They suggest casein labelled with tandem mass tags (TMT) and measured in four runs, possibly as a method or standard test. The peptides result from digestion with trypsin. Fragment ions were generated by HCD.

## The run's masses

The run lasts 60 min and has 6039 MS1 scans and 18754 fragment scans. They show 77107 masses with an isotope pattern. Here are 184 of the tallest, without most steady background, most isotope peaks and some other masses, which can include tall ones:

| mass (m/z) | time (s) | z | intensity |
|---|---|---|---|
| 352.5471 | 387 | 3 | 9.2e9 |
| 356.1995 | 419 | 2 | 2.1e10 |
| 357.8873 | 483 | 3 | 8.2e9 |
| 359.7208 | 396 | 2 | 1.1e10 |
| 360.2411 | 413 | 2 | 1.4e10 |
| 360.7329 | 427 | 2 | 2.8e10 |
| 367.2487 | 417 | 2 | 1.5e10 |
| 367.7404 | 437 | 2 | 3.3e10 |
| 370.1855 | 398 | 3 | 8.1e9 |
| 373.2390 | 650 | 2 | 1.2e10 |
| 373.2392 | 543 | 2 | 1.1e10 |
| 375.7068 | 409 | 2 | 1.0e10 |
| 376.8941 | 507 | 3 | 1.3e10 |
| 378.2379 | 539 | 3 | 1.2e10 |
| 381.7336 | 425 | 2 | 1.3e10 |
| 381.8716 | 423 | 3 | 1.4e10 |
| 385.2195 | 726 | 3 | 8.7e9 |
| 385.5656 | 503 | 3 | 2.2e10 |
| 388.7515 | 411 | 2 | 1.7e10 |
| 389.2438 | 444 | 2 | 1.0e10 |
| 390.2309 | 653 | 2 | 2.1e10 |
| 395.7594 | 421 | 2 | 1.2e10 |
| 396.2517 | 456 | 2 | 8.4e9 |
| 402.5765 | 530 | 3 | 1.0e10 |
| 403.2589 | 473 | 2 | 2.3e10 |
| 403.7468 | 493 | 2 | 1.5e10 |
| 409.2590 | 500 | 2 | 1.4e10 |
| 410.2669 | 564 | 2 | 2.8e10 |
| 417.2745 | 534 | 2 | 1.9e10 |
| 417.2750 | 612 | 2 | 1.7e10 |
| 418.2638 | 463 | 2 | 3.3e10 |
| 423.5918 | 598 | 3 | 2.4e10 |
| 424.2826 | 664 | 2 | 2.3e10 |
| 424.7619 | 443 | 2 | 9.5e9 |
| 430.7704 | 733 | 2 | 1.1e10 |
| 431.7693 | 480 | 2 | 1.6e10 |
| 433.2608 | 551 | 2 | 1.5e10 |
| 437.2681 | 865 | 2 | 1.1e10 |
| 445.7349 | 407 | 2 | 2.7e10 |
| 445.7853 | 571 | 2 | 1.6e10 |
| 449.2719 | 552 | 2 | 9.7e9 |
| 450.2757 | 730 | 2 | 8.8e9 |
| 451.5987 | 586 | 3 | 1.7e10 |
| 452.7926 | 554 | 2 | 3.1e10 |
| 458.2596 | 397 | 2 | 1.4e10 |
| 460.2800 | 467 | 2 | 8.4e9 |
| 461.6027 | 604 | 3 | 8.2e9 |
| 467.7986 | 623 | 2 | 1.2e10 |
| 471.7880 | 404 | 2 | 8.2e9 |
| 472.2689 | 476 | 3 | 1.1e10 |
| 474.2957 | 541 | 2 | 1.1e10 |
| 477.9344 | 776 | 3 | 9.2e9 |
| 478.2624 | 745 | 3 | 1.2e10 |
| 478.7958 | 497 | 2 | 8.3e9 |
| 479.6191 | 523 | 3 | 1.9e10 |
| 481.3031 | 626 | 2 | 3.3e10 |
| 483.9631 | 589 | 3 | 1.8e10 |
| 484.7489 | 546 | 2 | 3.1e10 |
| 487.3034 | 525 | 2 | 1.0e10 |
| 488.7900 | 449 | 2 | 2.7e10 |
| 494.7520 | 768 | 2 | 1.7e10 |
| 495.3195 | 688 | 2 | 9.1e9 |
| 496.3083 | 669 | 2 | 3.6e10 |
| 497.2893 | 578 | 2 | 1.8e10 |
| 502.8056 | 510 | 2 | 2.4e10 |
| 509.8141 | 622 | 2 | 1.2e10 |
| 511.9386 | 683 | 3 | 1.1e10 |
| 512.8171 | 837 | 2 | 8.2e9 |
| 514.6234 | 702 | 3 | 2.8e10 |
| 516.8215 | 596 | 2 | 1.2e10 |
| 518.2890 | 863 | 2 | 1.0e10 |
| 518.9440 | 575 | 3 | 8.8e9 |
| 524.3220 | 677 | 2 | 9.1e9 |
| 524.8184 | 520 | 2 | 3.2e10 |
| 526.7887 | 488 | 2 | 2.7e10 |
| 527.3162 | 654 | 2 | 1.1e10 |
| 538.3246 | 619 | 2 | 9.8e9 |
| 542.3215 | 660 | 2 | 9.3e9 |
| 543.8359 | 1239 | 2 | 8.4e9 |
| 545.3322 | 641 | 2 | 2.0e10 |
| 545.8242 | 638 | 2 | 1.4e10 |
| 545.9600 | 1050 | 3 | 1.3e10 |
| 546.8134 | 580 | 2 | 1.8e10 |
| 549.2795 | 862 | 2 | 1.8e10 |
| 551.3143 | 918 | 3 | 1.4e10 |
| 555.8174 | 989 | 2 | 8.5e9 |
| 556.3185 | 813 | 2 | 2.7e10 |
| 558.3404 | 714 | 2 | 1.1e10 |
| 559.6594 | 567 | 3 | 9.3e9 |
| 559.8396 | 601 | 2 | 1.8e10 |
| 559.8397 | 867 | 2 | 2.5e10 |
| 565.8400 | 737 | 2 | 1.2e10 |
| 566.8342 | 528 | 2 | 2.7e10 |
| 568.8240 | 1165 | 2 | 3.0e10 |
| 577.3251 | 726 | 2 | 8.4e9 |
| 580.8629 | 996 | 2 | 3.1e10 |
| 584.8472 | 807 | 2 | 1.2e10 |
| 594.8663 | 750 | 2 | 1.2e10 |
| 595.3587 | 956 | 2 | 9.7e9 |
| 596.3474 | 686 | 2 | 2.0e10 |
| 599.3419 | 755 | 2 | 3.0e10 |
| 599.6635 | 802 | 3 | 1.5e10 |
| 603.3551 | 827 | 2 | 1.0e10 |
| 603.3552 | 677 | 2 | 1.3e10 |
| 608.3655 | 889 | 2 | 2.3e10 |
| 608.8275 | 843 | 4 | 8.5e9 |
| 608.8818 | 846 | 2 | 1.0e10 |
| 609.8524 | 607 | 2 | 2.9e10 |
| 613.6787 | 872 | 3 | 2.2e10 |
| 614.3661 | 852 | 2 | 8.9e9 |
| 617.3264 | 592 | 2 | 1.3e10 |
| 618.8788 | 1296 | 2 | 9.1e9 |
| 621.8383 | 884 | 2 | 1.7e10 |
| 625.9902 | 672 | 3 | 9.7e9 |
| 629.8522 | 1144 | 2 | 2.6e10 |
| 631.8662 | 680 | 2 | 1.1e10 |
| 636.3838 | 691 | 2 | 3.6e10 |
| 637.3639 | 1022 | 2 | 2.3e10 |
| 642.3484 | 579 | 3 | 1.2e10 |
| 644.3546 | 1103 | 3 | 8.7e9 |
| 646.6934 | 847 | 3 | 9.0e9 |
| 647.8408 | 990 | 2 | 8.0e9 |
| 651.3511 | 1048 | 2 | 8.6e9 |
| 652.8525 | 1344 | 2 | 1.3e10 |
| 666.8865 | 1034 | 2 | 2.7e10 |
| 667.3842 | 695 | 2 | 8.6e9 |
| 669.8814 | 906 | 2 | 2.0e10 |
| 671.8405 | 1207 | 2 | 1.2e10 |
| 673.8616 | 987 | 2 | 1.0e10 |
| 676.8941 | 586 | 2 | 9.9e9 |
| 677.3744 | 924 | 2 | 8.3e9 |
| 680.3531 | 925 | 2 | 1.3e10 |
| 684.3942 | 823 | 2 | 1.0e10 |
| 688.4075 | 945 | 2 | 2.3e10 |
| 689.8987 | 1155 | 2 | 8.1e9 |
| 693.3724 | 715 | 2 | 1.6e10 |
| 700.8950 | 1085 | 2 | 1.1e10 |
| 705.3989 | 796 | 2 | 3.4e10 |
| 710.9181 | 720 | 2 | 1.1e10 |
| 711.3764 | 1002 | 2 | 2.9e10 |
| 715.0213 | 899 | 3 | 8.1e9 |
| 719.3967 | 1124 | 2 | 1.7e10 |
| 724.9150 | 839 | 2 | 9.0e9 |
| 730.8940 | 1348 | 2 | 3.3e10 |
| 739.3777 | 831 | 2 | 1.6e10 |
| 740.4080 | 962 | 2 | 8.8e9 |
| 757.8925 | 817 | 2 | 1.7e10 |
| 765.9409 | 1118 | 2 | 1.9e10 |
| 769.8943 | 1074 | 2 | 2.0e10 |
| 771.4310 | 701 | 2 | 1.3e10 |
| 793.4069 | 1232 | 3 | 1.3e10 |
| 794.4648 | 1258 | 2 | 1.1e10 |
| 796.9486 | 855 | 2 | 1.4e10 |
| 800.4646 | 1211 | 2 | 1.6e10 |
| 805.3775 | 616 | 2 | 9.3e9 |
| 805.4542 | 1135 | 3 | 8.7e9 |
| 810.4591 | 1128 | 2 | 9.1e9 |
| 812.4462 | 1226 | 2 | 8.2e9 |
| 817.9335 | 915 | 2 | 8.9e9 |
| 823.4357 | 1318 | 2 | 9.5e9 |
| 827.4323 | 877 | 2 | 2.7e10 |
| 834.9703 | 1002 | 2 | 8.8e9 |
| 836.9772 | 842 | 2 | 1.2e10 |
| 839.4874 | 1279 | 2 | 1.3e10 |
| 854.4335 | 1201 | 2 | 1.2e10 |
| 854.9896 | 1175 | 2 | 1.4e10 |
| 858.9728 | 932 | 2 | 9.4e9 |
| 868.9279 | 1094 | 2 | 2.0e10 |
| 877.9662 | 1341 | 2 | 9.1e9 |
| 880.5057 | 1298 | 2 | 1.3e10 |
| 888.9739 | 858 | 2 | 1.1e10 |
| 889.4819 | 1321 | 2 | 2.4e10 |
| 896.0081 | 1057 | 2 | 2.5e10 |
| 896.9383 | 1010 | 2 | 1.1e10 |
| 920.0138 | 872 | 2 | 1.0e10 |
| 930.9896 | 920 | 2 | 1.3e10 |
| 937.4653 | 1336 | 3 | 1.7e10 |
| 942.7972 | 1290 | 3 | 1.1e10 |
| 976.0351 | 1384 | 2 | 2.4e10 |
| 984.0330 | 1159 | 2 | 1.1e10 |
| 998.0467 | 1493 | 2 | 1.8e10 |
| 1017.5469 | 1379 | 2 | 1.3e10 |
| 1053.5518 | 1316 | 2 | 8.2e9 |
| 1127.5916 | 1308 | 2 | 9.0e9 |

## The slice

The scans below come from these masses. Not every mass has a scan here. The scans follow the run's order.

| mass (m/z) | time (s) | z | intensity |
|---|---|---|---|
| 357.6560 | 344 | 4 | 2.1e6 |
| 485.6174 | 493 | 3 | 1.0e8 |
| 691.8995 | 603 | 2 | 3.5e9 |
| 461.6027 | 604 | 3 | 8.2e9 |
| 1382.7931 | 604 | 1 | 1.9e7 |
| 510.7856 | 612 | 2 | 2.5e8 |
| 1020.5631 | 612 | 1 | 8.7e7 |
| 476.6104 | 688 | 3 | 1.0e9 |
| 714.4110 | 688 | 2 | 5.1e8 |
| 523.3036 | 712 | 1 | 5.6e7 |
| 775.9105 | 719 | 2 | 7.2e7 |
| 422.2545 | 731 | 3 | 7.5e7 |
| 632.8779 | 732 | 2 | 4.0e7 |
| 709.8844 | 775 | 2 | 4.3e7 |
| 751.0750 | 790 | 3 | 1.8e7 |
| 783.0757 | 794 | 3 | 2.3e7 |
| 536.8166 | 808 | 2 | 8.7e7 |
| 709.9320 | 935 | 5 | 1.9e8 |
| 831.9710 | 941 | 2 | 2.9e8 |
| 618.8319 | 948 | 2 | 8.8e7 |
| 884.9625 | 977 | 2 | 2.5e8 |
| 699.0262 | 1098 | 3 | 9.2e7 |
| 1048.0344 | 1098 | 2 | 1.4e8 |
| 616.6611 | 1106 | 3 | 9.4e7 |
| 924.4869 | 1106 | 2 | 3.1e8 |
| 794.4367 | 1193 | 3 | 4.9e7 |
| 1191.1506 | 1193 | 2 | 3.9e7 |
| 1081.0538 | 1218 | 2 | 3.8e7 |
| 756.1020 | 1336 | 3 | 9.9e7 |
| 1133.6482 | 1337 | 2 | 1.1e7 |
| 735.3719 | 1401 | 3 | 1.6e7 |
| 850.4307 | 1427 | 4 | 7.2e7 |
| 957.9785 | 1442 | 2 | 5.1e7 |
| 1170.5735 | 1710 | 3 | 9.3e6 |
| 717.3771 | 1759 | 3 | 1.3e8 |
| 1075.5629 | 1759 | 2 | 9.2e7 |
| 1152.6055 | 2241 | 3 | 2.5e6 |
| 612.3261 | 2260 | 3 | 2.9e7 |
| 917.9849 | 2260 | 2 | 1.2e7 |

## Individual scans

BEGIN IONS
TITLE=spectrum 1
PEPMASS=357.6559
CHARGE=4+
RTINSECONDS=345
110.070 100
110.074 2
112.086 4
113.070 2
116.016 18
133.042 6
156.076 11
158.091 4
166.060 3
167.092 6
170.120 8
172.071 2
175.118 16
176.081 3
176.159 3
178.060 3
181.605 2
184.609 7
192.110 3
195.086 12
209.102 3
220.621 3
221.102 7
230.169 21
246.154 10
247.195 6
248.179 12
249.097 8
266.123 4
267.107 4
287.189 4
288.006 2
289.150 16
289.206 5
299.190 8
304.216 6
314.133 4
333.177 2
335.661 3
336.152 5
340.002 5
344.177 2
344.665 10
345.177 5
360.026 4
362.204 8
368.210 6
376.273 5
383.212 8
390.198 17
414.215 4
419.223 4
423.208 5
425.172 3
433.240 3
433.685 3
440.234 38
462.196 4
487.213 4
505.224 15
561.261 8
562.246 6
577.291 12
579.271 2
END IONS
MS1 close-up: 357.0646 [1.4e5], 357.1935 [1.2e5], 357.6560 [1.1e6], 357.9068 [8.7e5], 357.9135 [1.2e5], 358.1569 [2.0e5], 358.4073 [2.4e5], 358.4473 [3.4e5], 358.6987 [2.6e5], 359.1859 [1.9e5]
Peak labels: 110.070 [imm. H], 112.086 [imm. R-NH3], 133.042 [imm. C(cam)], 158.091 [y1-NH3], 167.092 [internal HG-CO], 175.118 [y1], 192.110 [y3++], 195.086 [internal HG], 209.102 [internal HA], 220.621 [y4++], 230.169 [whole tag], 246.154 [y2], 249.097 [internal EH-H2O], 266.123 [internal GHA], 267.107 [internal EH], 289.150 [y5++], 344.665 [y6-H2O++], 362.204 [a1], 383.212 [y3], 390.198 [b1], 423.208 [y4-NH3], 425.172 [y7-NH3++], 433.685 [y7++], 440.234 [y4], 462.196 [y8++], 487.213 [b2-H2O], 505.224 [b2], 562.246 [b3], 577.291 [y5]
Interpretation: (tmt)-C(cam)DGC(cam)EHGHAR (prob. 99%)

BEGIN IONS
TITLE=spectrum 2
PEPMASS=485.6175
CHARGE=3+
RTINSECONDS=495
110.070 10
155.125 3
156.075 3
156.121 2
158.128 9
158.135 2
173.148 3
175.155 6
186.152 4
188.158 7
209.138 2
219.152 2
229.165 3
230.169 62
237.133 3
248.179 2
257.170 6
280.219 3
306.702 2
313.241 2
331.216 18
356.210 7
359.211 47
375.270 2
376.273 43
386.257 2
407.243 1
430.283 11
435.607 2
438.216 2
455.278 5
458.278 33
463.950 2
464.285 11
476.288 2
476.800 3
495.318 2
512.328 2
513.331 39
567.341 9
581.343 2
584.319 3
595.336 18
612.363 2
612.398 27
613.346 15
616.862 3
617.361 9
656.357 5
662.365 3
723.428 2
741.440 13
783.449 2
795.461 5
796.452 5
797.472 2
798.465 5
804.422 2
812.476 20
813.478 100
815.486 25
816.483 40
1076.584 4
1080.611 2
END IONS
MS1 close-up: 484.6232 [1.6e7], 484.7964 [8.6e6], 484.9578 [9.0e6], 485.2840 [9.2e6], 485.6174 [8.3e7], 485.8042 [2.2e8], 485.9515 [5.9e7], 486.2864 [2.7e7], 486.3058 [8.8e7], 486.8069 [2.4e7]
Peak labels: -
Interpretation: unidentified

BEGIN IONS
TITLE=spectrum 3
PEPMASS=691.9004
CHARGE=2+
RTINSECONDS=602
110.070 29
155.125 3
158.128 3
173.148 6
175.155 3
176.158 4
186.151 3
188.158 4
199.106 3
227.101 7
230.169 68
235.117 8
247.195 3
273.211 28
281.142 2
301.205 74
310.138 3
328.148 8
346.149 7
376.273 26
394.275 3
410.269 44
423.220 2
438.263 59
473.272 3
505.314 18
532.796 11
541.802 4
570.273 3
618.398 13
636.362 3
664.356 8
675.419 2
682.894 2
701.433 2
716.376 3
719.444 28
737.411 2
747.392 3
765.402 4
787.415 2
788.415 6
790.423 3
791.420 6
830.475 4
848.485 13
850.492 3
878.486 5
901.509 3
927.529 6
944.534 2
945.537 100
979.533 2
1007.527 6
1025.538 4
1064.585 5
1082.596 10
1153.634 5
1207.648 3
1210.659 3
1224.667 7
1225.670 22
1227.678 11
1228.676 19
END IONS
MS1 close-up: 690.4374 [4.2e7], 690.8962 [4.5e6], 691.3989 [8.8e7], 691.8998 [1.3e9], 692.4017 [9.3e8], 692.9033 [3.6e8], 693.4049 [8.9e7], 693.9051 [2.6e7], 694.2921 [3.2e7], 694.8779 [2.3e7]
Peak labels: 110.070 [imm. H], 199.106 [internal PE-CO], 227.101 [internal PE], 230.169 [whole tag], 235.117 [internal HP], 273.211 [a1], 301.205 [b1], 310.138 [internal PET-H2O], 328.148 [internal PET], 376.273 [y1], 410.269 [a2], 438.263 [b2], 473.272 [y6++], 505.314 [y2], 532.796 [y7-H2O++], 541.802 [y7++], 570.273 [internal PETLE], 618.398 [y3], 636.362 [a4], 664.356 [b4], 682.894 [precursor-H2O++], 701.433 [y4-H2O], 719.444 [y4], 737.411 [a5], 747.392 [b5-H2O], 765.402 [b5], 830.475 [y5-H2O], 848.485 [y5], 850.492 [a6], 878.486 [b6], 927.529 [y6-H2O], 945.537 [y6], 979.533 [a7], 1007.527 [b7], 1064.585 [y7-H2O], 1082.596 [y7]
Interpretation: (tmt)-AHPETLEK(tmt) (prob. 99%)

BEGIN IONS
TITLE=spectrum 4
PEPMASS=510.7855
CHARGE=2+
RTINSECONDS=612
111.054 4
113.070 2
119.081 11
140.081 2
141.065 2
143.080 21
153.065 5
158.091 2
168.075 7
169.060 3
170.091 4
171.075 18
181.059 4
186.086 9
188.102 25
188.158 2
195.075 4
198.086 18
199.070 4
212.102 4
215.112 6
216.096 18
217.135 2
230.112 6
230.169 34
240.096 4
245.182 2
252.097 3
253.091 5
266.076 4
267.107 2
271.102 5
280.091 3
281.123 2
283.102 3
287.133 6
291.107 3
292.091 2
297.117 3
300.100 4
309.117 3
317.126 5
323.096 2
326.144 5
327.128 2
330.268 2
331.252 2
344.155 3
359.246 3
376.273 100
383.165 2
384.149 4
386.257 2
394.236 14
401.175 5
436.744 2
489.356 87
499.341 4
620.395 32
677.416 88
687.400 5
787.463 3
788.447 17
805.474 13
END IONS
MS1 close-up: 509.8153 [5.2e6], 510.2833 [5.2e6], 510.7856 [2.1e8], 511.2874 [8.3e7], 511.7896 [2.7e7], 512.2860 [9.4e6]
Peak labels: 158.091 [internal QG-CO], 186.086 [internal QG], 188.102 [a2], 198.086 [b2-H2O], 199.070 [b2-NH3], 212.102 [internal TQ-H2O], 216.096 [b2], 230.112 [internal TQ], 230.169 [whole tag], 287.133 [internal TQG], 317.126 [internal QGM], 326.144 [b3-H2O], 327.128 [b3-NH3], 344.155 [b3], 359.246 [y1-NH3], 376.273 [y1], 383.165 [b4-H2O], 384.149 [b4-NH3], 401.175 [b4], 489.356 [y2], 620.395 [y3], 677.416 [y4], 788.447 [y5-NH3], 805.474 [y5]
Interpretation: NTQGMLK(tmt) (prob. 99%)

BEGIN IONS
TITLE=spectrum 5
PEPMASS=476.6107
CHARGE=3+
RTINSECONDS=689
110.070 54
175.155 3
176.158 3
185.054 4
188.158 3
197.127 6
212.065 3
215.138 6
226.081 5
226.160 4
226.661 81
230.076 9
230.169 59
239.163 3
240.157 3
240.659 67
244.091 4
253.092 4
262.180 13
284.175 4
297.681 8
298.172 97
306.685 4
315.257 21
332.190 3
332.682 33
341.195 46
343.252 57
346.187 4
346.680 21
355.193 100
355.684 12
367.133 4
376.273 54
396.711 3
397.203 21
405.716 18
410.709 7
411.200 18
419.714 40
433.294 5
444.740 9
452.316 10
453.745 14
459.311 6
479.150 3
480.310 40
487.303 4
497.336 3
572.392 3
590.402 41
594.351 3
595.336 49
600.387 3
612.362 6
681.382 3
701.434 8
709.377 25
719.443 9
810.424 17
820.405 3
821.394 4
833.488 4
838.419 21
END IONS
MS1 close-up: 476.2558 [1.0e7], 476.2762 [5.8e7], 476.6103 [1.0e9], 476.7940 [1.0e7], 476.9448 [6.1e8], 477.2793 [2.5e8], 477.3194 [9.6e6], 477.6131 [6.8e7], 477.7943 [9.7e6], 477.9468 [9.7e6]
Peak labels: 110.070 [imm. H], 197.127 [internal IT-H2O], 215.138 [internal IT], 226.081 [internal NE-H2O], 230.076 [internal DN], 230.169 [whole tag], 239.163 [y2++], 240.659 [b2++], 244.091 [internal NE], 253.092 [internal HD], 298.172 [b3++], 315.257 [a1], 343.252 [b1], 346.187 [b4-H2O++], 346.680 [b4-NH3++], 355.193 [b4++], 367.133 [internal HDN], 376.273 [y1], 410.709 [b5-H2O++], 411.200 [b5-NH3++], 419.714 [b5++], 452.316 [a2], 459.311 [y2-H2O], 480.310 [b2], 572.392 [y3-H2O], 590.402 [y3], 595.336 [b3], 681.382 [a4], 701.434 [y4-H2O], 709.377 [b4], 719.443 [y4], 810.424 [a5], 820.405 [b5-H2O], 821.394 [b5-NH3], 833.488 [y5], 838.419 [b5]
Interpretation: (tmt)-LHDNEITK(tmt) (prob. 99%)

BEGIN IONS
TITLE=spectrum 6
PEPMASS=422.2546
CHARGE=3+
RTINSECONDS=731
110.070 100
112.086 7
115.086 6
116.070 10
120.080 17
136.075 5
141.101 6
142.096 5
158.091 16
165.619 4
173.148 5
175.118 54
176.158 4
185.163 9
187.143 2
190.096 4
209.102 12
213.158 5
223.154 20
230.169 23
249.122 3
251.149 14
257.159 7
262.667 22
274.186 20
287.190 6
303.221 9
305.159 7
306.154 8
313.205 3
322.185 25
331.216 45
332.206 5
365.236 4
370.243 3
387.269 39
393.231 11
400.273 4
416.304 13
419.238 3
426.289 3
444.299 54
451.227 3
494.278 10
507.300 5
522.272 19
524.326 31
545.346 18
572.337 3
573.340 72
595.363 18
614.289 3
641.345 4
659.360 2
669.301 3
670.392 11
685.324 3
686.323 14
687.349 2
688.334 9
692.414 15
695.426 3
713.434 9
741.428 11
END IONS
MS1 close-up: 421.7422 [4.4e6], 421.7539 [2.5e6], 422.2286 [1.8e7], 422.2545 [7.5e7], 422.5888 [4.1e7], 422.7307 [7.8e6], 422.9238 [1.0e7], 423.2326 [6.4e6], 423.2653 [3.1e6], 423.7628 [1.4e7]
Peak labels: 110.070 [imm. H], 112.086 [imm. R-NH3], 158.091 [y1-NH3], 175.118 [y1], 185.163 [internal IV-CO], 209.102 [internal AH], 213.158 [internal IV], 223.154 [internal HI-CO], 230.169 [whole tag], 251.149 [internal HI], 257.159 [y2-NH3], 262.667 [y4++], 274.186 [y2], 303.221 [a1], 306.154 [internal PAH], 322.185 [internal AHI], 331.216 [b1], 370.243 [y3-NH3], 387.269 [y3], 416.304 [a2], 419.238 [internal PAHI], 426.289 [b2-H2O], 444.299 [b2], 507.300 [y4-NH3], 524.326 [y4], 545.346 [a3], 573.340 [b3], 595.363 [y5], 670.392 [b4], 692.414 [y6], 713.434 [a5], 741.428 [b5]
Interpretation: (tmt)-TLEPAHIVR (prob. 99%)

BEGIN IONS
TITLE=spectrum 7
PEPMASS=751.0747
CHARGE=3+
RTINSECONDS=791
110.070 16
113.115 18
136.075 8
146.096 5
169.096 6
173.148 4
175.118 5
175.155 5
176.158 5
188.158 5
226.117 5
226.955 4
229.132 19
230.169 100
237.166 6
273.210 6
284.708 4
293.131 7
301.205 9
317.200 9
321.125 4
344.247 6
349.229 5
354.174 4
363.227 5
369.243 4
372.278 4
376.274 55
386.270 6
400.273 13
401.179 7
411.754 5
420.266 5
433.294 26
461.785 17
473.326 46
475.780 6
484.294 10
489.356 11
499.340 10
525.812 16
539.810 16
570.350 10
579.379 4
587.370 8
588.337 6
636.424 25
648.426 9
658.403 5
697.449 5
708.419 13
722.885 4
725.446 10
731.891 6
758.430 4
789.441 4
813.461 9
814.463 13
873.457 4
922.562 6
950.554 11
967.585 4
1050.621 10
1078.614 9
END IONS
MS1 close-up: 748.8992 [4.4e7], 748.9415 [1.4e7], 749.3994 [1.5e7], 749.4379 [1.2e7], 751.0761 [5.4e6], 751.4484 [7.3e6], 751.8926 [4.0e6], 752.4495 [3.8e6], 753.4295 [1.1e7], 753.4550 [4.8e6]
Peak labels: 230.169 [whole tag], 237.166 [y2++], 354.174 [internal PQQ], 363.227 [b4++], 376.274 [y1], 386.270 [b1], 411.754 [b5++], 473.326 [y2], 475.780 [b6++], 539.810 [b7++], 579.379 [b3-NH3], 587.370 [y3], 588.337 [b8++], 658.403 [y4], 697.449 [a4], 708.419 [b4-NH3], 722.885 [b11-H2O++], 725.446 [b4], 731.891 [b11++], 789.441 [y5], 922.562 [a6], 950.554 [b6], 1050.621 [a7], 1078.614 [b7]
Interpretation: (tmt)-RPLEPQQPASEMANPK(tmt) (prob. 99%)

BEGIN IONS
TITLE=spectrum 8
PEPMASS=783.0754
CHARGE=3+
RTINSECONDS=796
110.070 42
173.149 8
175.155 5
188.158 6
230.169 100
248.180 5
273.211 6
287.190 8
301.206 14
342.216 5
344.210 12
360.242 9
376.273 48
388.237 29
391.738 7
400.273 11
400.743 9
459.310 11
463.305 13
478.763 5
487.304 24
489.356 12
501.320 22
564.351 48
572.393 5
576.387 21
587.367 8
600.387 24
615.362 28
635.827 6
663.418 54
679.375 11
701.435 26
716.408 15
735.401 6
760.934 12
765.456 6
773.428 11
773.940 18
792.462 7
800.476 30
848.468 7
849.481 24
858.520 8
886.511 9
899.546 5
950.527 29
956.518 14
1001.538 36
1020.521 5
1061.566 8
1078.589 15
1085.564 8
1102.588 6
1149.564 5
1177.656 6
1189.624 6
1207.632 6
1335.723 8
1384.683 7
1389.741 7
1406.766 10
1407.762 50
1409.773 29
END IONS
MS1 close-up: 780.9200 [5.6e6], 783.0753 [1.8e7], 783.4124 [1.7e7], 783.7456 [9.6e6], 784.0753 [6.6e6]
Peak labels: 110.070 [imm. H], 230.169 [whole tag], 273.211 [a1], 301.206 [b1], 376.273 [y1], 391.738 [y5-H2O++], 400.273 [b2], 400.743 [y5++], 489.356 [y2], 501.320 [b3], 572.393 [a4], 576.387 [y3], 600.387 [b4], 663.418 [y4], 701.435 [b5], 800.476 [y5], 848.468 [b6], 899.546 [y6], 956.518 [b8-CH4SO], 1020.521 [b8], 1085.564 [b9-CH4SO], 1149.564 [b9], 1384.683 [b12-CH4SO]
Interpretation: (tmt)-AVTVTM(ox)GDEQGNVHSSLK(tmt) (prob. 99%)
Probably mixed in: (tmt)-GTVQTGLDTSK(tmt) (2+, m/z 782.94): 388.237 [b2], 463.305 [y2], 487.304 [b3], 564.351 [y3], 615.362 [b4], 679.375 [y4], 716.408 [b5], 773.428 [b6], 792.462 [y5], 849.481 [y6], 886.511 [b7], 950.527 [y7], 1001.538 [b8], 1078.589 [y8], 1102.588 [b9], 1177.656 [y9], 1189.624 [b10]

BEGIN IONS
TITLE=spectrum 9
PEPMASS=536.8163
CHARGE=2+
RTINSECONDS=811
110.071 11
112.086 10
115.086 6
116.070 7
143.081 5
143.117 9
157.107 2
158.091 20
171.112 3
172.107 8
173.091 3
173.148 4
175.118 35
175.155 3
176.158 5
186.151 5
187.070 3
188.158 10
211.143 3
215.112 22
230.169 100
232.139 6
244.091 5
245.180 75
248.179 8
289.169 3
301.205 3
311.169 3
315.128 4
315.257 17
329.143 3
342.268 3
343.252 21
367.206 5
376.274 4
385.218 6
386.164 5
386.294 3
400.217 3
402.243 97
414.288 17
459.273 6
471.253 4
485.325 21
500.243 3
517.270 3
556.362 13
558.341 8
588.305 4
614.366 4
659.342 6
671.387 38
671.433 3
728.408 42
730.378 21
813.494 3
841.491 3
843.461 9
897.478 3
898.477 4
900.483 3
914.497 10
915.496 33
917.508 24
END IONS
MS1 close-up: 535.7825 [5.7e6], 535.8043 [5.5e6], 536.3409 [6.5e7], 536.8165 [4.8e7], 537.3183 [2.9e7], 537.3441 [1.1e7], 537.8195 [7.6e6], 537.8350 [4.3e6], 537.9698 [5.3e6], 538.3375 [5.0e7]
Peak labels: 112.086 [imm. R-NH3], 115.086 [internal AA-CO], 143.081 [internal AA], 143.117 [internal GI-CO], 157.107 [y1-H2O], 158.091 [y1-NH3], 171.112 [internal GI], 175.118 [y1], 187.070 [internal AN(deam)], 215.112 [y2-NH3], 230.169 [whole tag], 232.139 [y2], 244.091 [internal AN(deam)G], 315.128 [internal AAN(deam)G], 315.257 [a1], 329.143 [internal AAAN(deam)], 343.252 [b1], 385.218 [y4-NH3], 386.294 [a2], 402.243 [y4], 414.288 [b2], 485.325 [b3], 500.243 [y5-NH3], 517.270 [y5], 556.362 [b4], 588.305 [y6], 659.342 [y7], 671.387 [b5], 728.408 [b6], 730.378 [y8], 813.494 [a7], 841.491 [b7]
Interpretation: (tmt)-IAAAN(deam)GIGR (prob. 99%)

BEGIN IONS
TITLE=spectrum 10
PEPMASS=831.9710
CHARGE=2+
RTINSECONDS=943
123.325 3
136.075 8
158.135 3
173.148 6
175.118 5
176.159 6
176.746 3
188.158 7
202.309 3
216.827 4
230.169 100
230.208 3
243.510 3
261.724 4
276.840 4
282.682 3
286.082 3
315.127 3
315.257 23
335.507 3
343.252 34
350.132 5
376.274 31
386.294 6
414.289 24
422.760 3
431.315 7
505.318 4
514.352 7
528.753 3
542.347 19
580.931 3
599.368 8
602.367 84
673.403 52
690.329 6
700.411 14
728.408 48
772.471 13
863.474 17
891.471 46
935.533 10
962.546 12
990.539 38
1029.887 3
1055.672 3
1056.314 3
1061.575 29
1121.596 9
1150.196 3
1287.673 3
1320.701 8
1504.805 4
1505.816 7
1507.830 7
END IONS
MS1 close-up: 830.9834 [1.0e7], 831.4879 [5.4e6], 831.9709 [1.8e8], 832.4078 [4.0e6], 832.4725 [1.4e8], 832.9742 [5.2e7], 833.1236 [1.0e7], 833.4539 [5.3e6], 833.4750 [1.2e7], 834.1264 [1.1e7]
Peak labels: 136.075 [imm. Y], 230.169 [whole tag], 315.127 [internal QGE], 315.257 [a1], 343.252 [b1], 350.132 [internal GEY], 376.274 [y1], 386.294 [a2], 414.289 [b2], 505.318 [y2], 514.352 [a3], 542.347 [b3], 599.368 [b4], 602.367 [y3], 673.403 [y4], 700.411 [a5], 728.408 [b5], 772.471 [y5], 863.474 [a6], 891.471 [b6], 935.533 [y6], 962.546 [a7], 990.539 [b7], 1061.575 [b8], 1121.596 [y8], 1287.673 [b10], 1320.701 [y10]
Interpretation: (tmt)-LAQGEYVAPEK(tmt) (prob. 99%)

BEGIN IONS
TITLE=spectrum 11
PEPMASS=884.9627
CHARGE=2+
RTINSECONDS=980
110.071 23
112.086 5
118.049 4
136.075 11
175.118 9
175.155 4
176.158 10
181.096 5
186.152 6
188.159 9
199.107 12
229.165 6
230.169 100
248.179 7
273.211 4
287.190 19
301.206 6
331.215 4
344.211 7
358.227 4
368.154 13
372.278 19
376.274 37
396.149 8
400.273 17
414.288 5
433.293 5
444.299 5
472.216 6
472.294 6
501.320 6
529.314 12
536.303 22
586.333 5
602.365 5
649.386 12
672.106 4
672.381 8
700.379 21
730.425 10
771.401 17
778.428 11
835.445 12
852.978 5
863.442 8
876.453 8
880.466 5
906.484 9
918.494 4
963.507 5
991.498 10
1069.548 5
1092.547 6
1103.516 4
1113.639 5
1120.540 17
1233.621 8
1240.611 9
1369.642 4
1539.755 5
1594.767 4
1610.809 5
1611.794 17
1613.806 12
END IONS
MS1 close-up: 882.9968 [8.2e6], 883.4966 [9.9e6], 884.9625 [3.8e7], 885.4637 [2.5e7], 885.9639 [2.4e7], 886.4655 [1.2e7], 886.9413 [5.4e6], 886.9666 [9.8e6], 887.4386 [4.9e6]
Peak labels: 136.075 [imm. Y], 230.169 [whole tag], 287.190 [b1], 372.278 [a2], 376.274 [y1], 400.273 [b2], 501.320 [a3], 529.314 [b3], 536.303 [y2], 586.333 [b4], 649.386 [y3], 672.381 [a5], 700.379 [b5], 778.428 [y4], 835.445 [a6], 863.442 [b6], 876.453 [precursor-NH3++], 906.484 [y5], 963.507 [a7], 991.498 [b7], 1069.548 [y6], 1092.547 [a8], 1103.516 [b8-NH3], 1120.540 [b8], 1233.621 [b9], 1240.611 [y8], 1369.642 [y9]
Interpretation: (tmt)-GIEGNYQELC(cam)K(tmt) (prob. 99%)

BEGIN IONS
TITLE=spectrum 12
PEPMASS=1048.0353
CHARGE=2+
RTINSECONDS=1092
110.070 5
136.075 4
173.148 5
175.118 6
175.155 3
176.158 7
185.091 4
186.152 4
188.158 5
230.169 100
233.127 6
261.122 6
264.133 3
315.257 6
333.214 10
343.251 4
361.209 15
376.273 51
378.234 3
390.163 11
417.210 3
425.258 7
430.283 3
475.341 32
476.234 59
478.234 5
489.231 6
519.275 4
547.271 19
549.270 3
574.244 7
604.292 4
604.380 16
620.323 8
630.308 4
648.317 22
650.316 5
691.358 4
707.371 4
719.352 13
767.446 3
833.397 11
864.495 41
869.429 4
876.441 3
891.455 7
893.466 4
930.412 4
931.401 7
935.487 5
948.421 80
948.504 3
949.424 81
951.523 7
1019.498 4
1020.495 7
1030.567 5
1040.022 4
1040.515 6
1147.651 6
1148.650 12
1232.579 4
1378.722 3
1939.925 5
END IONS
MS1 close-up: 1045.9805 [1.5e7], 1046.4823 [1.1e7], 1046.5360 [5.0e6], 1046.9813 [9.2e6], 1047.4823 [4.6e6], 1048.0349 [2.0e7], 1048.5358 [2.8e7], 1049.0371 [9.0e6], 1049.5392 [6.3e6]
Peak labels: 136.075 [imm. Y], 185.091 [internal PS], 230.169 [whole tag], 233.127 [internal PY-CO], 261.122 [internal PY], 333.214 [a1], 361.209 [b1], 376.273 [y1], 390.163 [internal PYE], 475.341 [y2], 476.234 [b2], 489.231 [internal PYEV], 519.275 [a3], 547.271 [b3], 574.244 [internal PSPYE], 604.380 [y3], 620.323 [a4], 630.308 [b4-H2O], 648.317 [b4], 691.358 [a5], 719.352 [b5], 767.446 [y4], 833.397 [b6], 864.495 [y5], 930.412 [b7-H2O], 931.401 [b7-NH3], 948.421 [b7], 949.424 [b7 isotope], 951.523 [y6], 1030.567 [y7-H2O], 1147.651 [y8]
Interpretation: (tmt)-MDATANDVPSPYEVK(tmt) (prob. 99%)

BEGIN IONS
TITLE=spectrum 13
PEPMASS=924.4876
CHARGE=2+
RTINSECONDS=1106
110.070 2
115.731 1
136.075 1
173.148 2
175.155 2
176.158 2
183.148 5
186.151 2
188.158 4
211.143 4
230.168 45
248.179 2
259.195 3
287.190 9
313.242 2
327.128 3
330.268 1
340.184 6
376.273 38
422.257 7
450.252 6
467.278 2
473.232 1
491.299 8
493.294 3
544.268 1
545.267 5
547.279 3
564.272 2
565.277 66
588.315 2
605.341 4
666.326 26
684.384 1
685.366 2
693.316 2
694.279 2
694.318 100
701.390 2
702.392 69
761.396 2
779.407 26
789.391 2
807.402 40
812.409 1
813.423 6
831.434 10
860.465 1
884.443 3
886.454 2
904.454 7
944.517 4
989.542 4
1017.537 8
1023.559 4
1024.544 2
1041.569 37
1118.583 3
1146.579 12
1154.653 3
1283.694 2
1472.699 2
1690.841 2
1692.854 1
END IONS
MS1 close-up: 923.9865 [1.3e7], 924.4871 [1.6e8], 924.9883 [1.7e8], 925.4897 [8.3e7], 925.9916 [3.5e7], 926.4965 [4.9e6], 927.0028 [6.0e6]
Peak labels: 136.075 [imm. Y], 183.148 [internal IP-CO], 211.143 [internal IP], 230.168 [whole tag], 259.195 [a1], 287.190 [b1], 327.128 [internal PND], 340.184 [internal EIP], 376.273 [y1], 422.257 [a2], 450.252 [b2], 491.299 [y2], 565.277 [b3], 588.315 [y3-NH3], 605.341 [y3], 666.326 [a4], 684.384 [y4-H2O], 685.366 [y4-NH3], 694.318 [b4], 702.392 [y4], 779.407 [a5], 789.391 [b5-H2O], 807.402 [b5], 813.423 [y5-H2O], 831.434 [y5], 904.454 [b6], 944.517 [y6], 989.542 [a7], 1017.537 [b7], 1023.559 [y7-H2O], 1024.544 [y7-NH3], 1041.569 [y7], 1118.583 [a8], 1146.579 [b8], 1154.653 [y8], 1283.694 [y9], 1472.699 [b11]
Interpretation: (tmt)-GYDEIPLEPNDK(tmt) (prob. 99%)

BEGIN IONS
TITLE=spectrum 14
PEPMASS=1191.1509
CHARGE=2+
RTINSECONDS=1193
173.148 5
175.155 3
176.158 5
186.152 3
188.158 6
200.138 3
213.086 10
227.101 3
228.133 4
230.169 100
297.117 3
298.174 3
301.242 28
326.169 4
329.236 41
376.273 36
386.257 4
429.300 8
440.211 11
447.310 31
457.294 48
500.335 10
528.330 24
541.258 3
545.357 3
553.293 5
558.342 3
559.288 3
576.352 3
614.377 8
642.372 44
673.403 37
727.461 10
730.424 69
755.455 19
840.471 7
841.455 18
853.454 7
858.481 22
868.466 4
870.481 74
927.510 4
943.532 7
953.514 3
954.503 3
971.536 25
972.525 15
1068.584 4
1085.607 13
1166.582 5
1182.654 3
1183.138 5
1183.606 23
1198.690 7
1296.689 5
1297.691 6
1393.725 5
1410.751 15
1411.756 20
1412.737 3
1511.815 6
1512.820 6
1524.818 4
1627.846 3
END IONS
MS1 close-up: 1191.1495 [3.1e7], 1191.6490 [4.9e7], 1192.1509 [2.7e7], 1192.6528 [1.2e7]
Peak labels: 200.138 [internal NL-CO], 213.086 [internal PD], 227.101 [internal PE], 228.133 [internal NL], 230.169 [whole tag], 301.242 [a1], 326.169 [internal PDI], 329.236 [b1], 376.273 [y1], 429.300 [a2], 440.211 [internal PDIN], 447.310 [y2], 457.294 [b2], 500.335 [a3], 528.330 [b3], 553.293 [internal PDINI], 558.342 [y3-H2O], 576.352 [y3], 614.377 [a4], 642.372 [b4], 673.403 [y4], 727.461 [a5], 730.424 [y5], 755.455 [b5], 840.471 [y6-H2O], 841.455 [y6-NH3], 853.454 [b6-NH3], 858.481 [y6], 870.481 [b6], 943.532 [a7], 953.514 [b7-H2O], 954.503 [b7-NH3], 971.536 [b7], 1068.584 [b8], 1085.607 [y8], 1166.582 [b9-NH3], 1183.606 [b9], 1198.690 [y9], 1296.689 [b10], 1297.691 [b10 isotope], 1511.815 [y12], 1512.820 [y12 isotope]
Interpretation: (tmt)-VQANLDTPDINIQGPEAK(tmt) (prob. 99%)

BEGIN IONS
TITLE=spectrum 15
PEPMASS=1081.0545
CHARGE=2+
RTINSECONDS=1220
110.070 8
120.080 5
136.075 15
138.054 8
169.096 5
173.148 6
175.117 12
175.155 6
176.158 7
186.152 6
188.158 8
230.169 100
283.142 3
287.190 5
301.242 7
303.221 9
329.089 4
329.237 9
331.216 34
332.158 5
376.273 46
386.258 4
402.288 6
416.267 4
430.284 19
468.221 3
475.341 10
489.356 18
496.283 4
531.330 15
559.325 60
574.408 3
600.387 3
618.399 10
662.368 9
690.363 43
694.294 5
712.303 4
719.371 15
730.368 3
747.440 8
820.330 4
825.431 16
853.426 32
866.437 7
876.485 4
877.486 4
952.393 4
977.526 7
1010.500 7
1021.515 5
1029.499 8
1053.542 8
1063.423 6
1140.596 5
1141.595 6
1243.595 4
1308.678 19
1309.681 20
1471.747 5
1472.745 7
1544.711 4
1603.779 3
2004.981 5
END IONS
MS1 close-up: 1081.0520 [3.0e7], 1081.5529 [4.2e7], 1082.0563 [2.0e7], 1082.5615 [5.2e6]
Peak labels: 136.075 [imm. Y], 169.096 [internal PA], 230.169 [whole tag], 303.221 [a1], 331.216 [b1], 332.158 [internal YPA], 376.273 [y1], 402.288 [a2], 430.284 [b2], 489.356 [y2], 531.330 [a3], 559.325 [b3], 600.387 [y3-H2O], 618.399 [y3], 662.368 [a4], 690.363 [b4], 747.440 [y4], 825.431 [a5], 853.426 [b5], 876.485 [y5], 877.486 [y5 isotope], 977.526 [y6], 1021.515 [b7], 1140.596 [y7], 1141.595 [y7 isotope], 1308.678 [y9], 1309.681 [y9 isotope], 1471.747 [y10], 1472.745 [y10 isotope]
Interpretation: (tmt)-TVEMYPAYTEEELK(tmt) (prob. 99%)
Probably mixed in: (tmt)-VSTSDFYVDENTVVK(tmt) (2+, m/z 1081.07): 416.267 [b2], 475.341 [y2], 574.408 [y3], 719.371 [b5], 866.437 [b6], 1029.499 [b7], 1243.595 [b9]

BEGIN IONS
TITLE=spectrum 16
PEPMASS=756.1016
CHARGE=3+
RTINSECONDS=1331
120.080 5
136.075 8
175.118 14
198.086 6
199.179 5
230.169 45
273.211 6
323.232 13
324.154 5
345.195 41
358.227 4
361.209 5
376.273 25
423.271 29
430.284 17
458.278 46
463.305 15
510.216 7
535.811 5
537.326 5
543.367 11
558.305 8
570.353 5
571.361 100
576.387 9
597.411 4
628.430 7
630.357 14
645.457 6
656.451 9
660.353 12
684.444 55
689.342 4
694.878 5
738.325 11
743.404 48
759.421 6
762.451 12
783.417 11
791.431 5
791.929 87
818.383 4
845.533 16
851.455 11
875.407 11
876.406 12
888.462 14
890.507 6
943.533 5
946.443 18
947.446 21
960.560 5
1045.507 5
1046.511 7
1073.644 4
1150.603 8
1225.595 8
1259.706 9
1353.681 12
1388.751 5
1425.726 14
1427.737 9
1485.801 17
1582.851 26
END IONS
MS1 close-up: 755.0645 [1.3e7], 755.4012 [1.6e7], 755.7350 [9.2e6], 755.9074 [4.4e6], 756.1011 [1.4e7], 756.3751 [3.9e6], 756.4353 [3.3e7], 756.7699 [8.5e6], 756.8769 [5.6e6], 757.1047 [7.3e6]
Peak labels: 230.169 [whole tag], 323.232 [y3++], 324.154 [internal PPE], 345.195 [b1], 376.273 [y1], 423.271 [y5++], 430.284 [a2], 458.278 [b2], 510.216 [internal PPEGE], 537.326 [y7++], 543.367 [a3], 571.361 [b3], 628.430 [y3-NH3], 630.357 [y9++], 645.457 [y3], 656.451 [a4], 684.444 [b4], 694.878 [y10++], 743.404 [y11++], 783.417 [y12-NH3++], 791.929 [y12++], 845.533 [y5], 943.533 [y6-NH3], 960.560 [y6], 1073.644 [y7], 1259.706 [y9], 1388.751 [y10], 1485.801 [y11], 1582.851 [y12]
Interpretation: (tmt)-DILIPPEGELDAELRK(tmt) (prob. 99%)
Probably mixed in: (tmt)-QAEMEGAVQSIQGELSK(tmt) (3+, m/z 755.07): 463.305 [y2], 558.305 [b3], 576.387 [y3], 689.342 [b4], 762.451 [y5], 818.383 [b5], 875.407 [b6], 890.507 [y6], 946.443 [b7], 1045.507 [b8]

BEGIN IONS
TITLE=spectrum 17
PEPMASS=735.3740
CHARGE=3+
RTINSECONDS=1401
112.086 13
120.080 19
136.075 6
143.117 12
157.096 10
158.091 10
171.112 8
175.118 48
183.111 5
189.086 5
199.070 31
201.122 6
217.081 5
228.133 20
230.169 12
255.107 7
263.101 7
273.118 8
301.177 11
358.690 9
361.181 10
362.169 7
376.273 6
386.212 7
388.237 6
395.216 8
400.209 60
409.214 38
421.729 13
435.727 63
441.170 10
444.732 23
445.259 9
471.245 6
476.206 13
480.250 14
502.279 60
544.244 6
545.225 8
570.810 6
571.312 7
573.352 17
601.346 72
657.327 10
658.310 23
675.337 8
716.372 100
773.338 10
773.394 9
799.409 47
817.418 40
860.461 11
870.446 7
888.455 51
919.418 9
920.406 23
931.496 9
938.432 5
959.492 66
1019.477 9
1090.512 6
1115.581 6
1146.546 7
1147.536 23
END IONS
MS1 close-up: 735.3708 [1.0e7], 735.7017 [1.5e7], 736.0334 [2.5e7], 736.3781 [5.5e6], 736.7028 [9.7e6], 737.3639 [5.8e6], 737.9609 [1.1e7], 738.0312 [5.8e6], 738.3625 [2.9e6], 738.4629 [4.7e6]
Peak labels: -
Interpretation: no confident match

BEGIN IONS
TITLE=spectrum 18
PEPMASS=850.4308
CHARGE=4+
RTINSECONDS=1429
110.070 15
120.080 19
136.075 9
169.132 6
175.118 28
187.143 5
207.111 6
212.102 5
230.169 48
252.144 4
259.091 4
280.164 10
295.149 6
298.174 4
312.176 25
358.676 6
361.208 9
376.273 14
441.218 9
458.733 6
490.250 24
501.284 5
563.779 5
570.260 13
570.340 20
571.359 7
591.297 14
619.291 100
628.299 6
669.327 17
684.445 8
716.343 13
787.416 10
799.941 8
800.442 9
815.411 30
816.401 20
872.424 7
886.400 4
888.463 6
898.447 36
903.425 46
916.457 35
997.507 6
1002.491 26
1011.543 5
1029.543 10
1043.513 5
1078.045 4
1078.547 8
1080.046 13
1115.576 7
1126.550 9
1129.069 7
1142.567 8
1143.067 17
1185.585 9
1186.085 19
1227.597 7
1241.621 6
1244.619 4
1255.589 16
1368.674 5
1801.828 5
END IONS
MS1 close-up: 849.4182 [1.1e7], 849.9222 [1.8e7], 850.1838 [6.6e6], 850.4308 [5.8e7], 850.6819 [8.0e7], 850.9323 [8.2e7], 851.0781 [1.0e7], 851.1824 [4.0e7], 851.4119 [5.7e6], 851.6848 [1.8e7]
Peak labels: 110.070 [imm. H], 120.080 [imm. F], 175.118 [y1], 212.102 [internal PN], 230.169 [whole tag], 259.091 [internal EE], 280.164 [internal PVT-H2O], 295.149 [y2-NH3], 298.174 [internal PVT], 312.176 [y2], 361.208 [b1], 441.218 [y3], 490.250 [b2], 570.260 [y4], 570.340 [internal PDK(tmt)], 591.297 [a3], 619.291 [b3], 669.327 [y5], 716.343 [b4], 787.416 [a5], 799.941 [b10++], 800.442 [b10++ isotope], 815.411 [b5], 816.401 [y6], 886.400 [y7-NH3], 888.463 [a6], 898.447 [b6-H2O], 903.425 [y7], 916.457 [b6], 1002.491 [y8], 1029.543 [b7], 1078.045 [b15++], 1078.547 [b15++ isotope], 1115.576 [y9], 1142.567 [b16++], 1143.067 [b16++ isotope], 1185.585 [y18++], 1186.085 [y18++ isotope], 1227.597 [y10-NH3], 1241.621 [b9], 1244.619 [y10]
Interpretation: (tmt)-MEEPVTIPDK(tmt)PNSEEEIVSFVEEHR (prob. 99%)

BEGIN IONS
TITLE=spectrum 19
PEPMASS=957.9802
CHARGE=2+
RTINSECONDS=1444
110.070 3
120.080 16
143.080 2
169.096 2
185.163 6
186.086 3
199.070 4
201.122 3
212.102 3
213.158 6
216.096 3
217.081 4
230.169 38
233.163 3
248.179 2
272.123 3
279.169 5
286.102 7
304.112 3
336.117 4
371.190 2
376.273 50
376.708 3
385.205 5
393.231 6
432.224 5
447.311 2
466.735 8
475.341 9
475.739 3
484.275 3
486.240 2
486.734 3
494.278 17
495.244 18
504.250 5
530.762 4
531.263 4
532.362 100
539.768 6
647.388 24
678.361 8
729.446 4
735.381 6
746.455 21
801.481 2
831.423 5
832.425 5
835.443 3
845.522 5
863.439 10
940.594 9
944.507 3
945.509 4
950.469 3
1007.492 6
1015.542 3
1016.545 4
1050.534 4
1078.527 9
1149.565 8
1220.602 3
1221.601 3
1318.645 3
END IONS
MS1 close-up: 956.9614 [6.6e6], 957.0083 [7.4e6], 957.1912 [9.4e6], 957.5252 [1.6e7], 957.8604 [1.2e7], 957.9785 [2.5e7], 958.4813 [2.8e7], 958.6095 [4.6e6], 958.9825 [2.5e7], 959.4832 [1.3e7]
Peak labels: 120.080 [imm. F], 230.169 [whole tag], 279.169 [y2], 393.231 [b1], 494.278 [b2], 678.361 [b4], 735.381 [b5], 835.443 [a6], 863.439 [b6], 950.469 [b7], 1007.492 [b8], 1050.534 [a9], 1078.527 [b9], 1149.565 [b10], 1220.602 [b11], 1221.601 [b11 isotope]
Interpretation: (tmt)-YTPSGQSGAAASESLFI (prob. 99%)

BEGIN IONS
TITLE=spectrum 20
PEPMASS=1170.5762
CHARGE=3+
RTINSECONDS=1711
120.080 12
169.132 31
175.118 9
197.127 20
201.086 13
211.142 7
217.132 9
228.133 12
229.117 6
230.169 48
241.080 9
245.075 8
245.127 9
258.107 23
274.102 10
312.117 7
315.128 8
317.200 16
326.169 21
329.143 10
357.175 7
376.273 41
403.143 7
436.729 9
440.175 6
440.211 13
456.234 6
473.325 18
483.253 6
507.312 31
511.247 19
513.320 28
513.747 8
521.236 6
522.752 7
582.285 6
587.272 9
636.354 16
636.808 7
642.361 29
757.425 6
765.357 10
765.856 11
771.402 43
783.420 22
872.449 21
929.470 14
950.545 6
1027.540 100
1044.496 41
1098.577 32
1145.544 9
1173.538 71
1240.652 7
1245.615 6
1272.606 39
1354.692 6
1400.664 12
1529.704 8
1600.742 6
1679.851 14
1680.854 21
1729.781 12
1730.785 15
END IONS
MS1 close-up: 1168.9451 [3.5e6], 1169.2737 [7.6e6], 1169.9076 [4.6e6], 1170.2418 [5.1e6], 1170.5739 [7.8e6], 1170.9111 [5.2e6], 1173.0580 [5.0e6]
Peak labels: 120.080 [imm. F], 169.132 [internal PV-CO], 197.127 [internal PV], 201.086 [internal EA], 217.132 [internal PF-CO], 228.133 [internal VQ], 229.117 [internal VE], 230.169 [whole tag], 245.075 [internal DE], 245.127 [internal PF], 258.107 [internal QE], 274.102 [internal TGD], 315.128 [internal ENA], 317.200 [b1], 326.169 [internal PVE], 329.143 [internal QEA], 357.175 [internal EVQ], 376.273 [y1], 403.143 [internal ETGD], 440.211 [internal PVEN], 507.312 [y2], 511.247 [internal PVENA], 513.320 [b3], 521.236 [internal PFFE], 582.285 [internal PVENAA], 636.354 [y3], 642.361 [b4], 771.402 [b5], 783.420 [y4], 872.449 [b6], 929.470 [b7], 1027.540 [y6], 1044.496 [b8], 1098.577 [y7], 1145.544 [a9], 1173.538 [b9], 1240.652 [y9], 1272.606 [b10], 1354.692 [y10], 1400.664 [b11], 1529.704 [b12], 1600.742 [b13], 1679.851 [y13], 1680.854 [y13 isotope], 1729.781 [b14], 1730.785 [b14 isotope]
Interpretation: (tmt)-SPVEETGDEVQEAEVPVENAAAPFFEMK(tmt) via the M+2 peak (prob. 99%)

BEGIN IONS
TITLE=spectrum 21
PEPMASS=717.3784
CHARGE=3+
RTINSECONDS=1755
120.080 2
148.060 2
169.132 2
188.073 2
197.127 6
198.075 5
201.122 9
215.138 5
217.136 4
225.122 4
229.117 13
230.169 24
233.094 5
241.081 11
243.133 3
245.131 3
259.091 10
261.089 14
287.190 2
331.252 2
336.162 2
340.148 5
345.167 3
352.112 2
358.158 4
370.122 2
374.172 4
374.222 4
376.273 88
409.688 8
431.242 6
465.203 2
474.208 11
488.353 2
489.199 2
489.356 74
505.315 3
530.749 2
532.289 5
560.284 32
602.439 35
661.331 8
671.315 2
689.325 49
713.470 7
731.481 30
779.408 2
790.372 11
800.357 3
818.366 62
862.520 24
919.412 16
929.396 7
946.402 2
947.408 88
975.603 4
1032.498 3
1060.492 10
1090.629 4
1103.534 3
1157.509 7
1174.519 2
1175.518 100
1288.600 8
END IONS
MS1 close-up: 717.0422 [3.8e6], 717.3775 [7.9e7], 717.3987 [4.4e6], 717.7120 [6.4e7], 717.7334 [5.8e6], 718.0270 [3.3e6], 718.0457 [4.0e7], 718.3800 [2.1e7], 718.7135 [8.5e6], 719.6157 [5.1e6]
Peak labels: 201.122 [internal ID-CO], 215.138 [internal EI-CO], 217.136 [internal IM-CO], 225.122 [internal EI-H2O], 229.117 [internal ID], 230.169 [whole tag], 233.094 [internal ME-CO], 241.081 [internal EE-H2O], 243.133 [internal EI], 245.131 [internal IM], 259.091 [internal EE], 261.089 [internal ME], 287.190 [b1], 340.148 [internal EID-H2O], 358.158 [internal EID], 374.172 [internal IME], 374.222 [b2], 376.273 [y1], 431.242 [b3], 489.199 [internal DIME], 489.356 [y2], 532.289 [a4], 560.284 [b4], 602.439 [y3], 661.331 [a5], 671.315 [b5-H2O], 689.325 [b5], 713.470 [y4-H2O], 731.481 [y4], 790.372 [a6], 800.357 [b6-H2O], 818.366 [b6], 862.520 [y5], 919.412 [a7], 929.396 [b7-H2O], 947.408 [b7], 975.603 [y6], 1032.498 [a8], 1060.492 [b8], 1090.629 [y7], 1157.509 [b9-H2O], 1175.518 [b9], 1288.600 [b10]
Interpretation: (tmt)-GSGEEEEIDIMELLK(tmt) (prob. 99%)

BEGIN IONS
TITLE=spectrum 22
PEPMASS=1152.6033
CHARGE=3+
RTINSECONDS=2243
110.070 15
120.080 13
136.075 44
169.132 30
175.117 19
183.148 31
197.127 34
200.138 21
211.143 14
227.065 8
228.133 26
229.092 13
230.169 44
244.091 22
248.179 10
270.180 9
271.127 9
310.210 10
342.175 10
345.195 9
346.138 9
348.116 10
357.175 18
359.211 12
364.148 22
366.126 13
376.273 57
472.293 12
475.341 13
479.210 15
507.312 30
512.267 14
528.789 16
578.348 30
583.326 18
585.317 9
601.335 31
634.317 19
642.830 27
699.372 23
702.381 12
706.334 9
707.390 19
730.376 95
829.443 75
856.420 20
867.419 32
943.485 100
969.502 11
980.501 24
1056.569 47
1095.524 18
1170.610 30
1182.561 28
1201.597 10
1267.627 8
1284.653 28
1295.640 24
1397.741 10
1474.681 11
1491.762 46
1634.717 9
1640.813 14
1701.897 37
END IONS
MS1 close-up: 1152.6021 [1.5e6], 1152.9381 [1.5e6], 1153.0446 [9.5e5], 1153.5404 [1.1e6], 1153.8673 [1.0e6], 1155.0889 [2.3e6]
Peak labels: 169.132 [internal PV-CO], 183.148 [internal IP-CO], 197.127 [internal PV], 200.138 [internal NL-CO], 211.143 [internal IP], 228.133 [internal NL], 229.092 [internal NN], 230.169 [whole tag], 244.091 [internal QD], 310.210 [internal IPV], 342.175 [internal NLN], 345.195 [y4-H2O++], 357.175 [internal IQD], 359.211 [b1], 376.273 [y1], 472.293 [b2], 507.312 [y2], 512.267 [internal PVLSD], 578.348 [y3], 583.326 [b3-H2O], 601.335 [b3], 702.381 [a4], 707.390 [y4], 730.376 [b4], 829.443 [b5], 867.419 [y5], 943.485 [b6], 980.501 [y6], 1056.569 [b7], 1095.524 [y7], 1170.610 [b8], 1182.561 [y8], 1267.627 [b9-NH3], 1284.653 [b9], 1295.640 [y9], 1397.741 [b10], 1491.762 [y11], 1640.813 [b12], 1701.897 [y13]
Interpretation: (tmt)-ELEEVNLNNIQDIPIPVLSDLC(cam)EAMK(tmt) via the M+1 peak (prob. 99%)

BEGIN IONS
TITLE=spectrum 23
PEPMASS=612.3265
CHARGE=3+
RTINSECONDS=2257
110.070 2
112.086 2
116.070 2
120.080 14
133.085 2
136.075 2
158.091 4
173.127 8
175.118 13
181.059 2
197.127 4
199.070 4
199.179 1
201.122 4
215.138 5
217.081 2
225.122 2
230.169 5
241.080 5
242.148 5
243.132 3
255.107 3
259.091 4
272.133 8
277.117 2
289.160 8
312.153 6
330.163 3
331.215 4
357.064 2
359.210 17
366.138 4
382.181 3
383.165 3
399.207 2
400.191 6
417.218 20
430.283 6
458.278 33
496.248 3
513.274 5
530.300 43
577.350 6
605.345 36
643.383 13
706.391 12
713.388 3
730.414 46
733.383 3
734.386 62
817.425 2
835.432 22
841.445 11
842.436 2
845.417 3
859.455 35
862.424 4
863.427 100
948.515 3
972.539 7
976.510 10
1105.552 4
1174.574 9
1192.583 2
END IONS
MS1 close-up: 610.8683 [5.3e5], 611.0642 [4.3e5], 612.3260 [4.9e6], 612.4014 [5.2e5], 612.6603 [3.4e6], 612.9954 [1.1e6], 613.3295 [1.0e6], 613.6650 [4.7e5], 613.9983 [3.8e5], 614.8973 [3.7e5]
Peak labels: 112.086 [imm. R-NH3], 120.080 [imm. F], 158.091 [y1-NH3], 173.127 [internal SI-CO], 175.118 [y1], 199.070 [internal ES-H2O], 201.122 [internal SI], 215.138 [internal EI-CO], 217.081 [internal ES], 225.122 [internal EI-H2O], 230.169 [whole tag], 241.080 [internal EE-H2O], 242.148 [internal LQ], 243.132 [internal EI], 259.091 [internal EE], 272.133 [y2-NH3], 277.117 [internal FE], 289.160 [y2], 312.153 [internal IES-H2O], 330.163 [internal IES], 331.215 [a1], 359.210 [b1], 399.207 [y3-H2O], 400.191 [y3-NH3], 417.218 [y3], 430.283 [a2], 458.278 [b2], 513.274 [y4-NH3], 530.300 [y4], 577.350 [a3], 605.345 [b3], 643.383 [y5], 706.391 [a4], 713.388 [y6-NH3], 730.414 [y6], 734.386 [b4], 835.432 [a5], 841.445 [y7-H2O], 842.436 [y7-NH3], 845.417 [b5-H2O], 859.455 [y7], 863.427 [b5], 948.515 [a6], 972.539 [y8], 976.510 [b6], 1105.552 [b7], 1174.574 [b8-H2O], 1192.583 [b8]
Interpretation: (tmt)-EVFEEIESILQNR (prob. 99%)

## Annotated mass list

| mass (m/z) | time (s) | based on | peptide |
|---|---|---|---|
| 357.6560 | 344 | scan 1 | (tmt)-C(cam)DGC(cam)EHGHAR |
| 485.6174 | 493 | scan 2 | unassigned |
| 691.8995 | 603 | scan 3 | (tmt)-AHPETLEK(tmt) |
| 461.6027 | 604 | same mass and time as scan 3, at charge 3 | (tmt)-AHPETLEK(tmt) |
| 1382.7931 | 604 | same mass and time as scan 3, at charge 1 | (tmt)-AHPETLEK(tmt) |
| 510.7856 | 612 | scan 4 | NTQGMLK(tmt) |
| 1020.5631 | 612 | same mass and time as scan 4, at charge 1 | NTQGMLK(tmt) |
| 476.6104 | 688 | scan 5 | (tmt)-LHDNEITK(tmt) |
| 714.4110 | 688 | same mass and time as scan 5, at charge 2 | (tmt)-LHDNEITK(tmt) |
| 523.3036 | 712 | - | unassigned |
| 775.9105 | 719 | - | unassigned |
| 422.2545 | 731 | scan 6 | (tmt)-TLEPAHIVR |
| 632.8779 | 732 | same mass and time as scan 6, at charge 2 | (tmt)-TLEPAHIVR |
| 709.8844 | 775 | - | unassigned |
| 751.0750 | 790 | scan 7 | (tmt)-RPLEPQQPASEMANPK(tmt) |
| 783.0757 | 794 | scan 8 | (tmt)-AVTVTM(ox)GDEQGNVHSSLK(tmt) |
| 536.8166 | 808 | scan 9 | (tmt)-IAAAN(deam)GIGR |
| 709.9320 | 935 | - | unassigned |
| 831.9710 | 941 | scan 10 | (tmt)-LAQGEYVAPEK(tmt) |
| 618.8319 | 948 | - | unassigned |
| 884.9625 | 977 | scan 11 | (tmt)-GIEGNYQELC(cam)K(tmt) |
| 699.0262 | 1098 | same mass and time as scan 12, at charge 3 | (tmt)-MDATANDVPSPYEVK(tmt) |
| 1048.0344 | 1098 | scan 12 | (tmt)-MDATANDVPSPYEVK(tmt) |
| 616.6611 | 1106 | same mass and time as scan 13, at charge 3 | (tmt)-GYDEIPLEPNDK(tmt) |
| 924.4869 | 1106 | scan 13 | (tmt)-GYDEIPLEPNDK(tmt) |
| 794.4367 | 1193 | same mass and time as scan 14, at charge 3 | (tmt)-VQANLDTPDINIQGPEAK(tmt) |
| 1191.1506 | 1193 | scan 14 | (tmt)-VQANLDTPDINIQGPEAK(tmt) |
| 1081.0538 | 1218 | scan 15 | (tmt)-TVEMYPAYTEEELK(tmt) |
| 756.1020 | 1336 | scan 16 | (tmt)-DILIPPEGELDAELRK(tmt) |
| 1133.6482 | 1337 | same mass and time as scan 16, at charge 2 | (tmt)-DILIPPEGELDAELRK(tmt) |
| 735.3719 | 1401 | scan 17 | unassigned |
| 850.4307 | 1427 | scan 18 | (tmt)-MEEPVTIPDK(tmt)PNSEEEIVSFVEEHR |
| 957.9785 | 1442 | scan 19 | (tmt)-YTPSGQSGAAASESLFI |
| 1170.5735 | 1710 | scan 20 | (tmt)-SPVEETGDEVQEAEVPVENAAAPFFEMK(tmt) via the M+2 peak |
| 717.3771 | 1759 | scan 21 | (tmt)-GSGEEEEIDIMELLK(tmt) |
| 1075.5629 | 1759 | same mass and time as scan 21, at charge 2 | (tmt)-GSGEEEEIDIMELLK(tmt) |
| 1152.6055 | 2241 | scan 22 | (tmt)-ELEEVNLNNIQDIPIPVLSDLC(cam)EAMK(tmt) via the M+1 peak |
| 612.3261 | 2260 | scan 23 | (tmt)-EVFEEIESILQNR |
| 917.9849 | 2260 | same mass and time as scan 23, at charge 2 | (tmt)-EVFEEIESILQNR |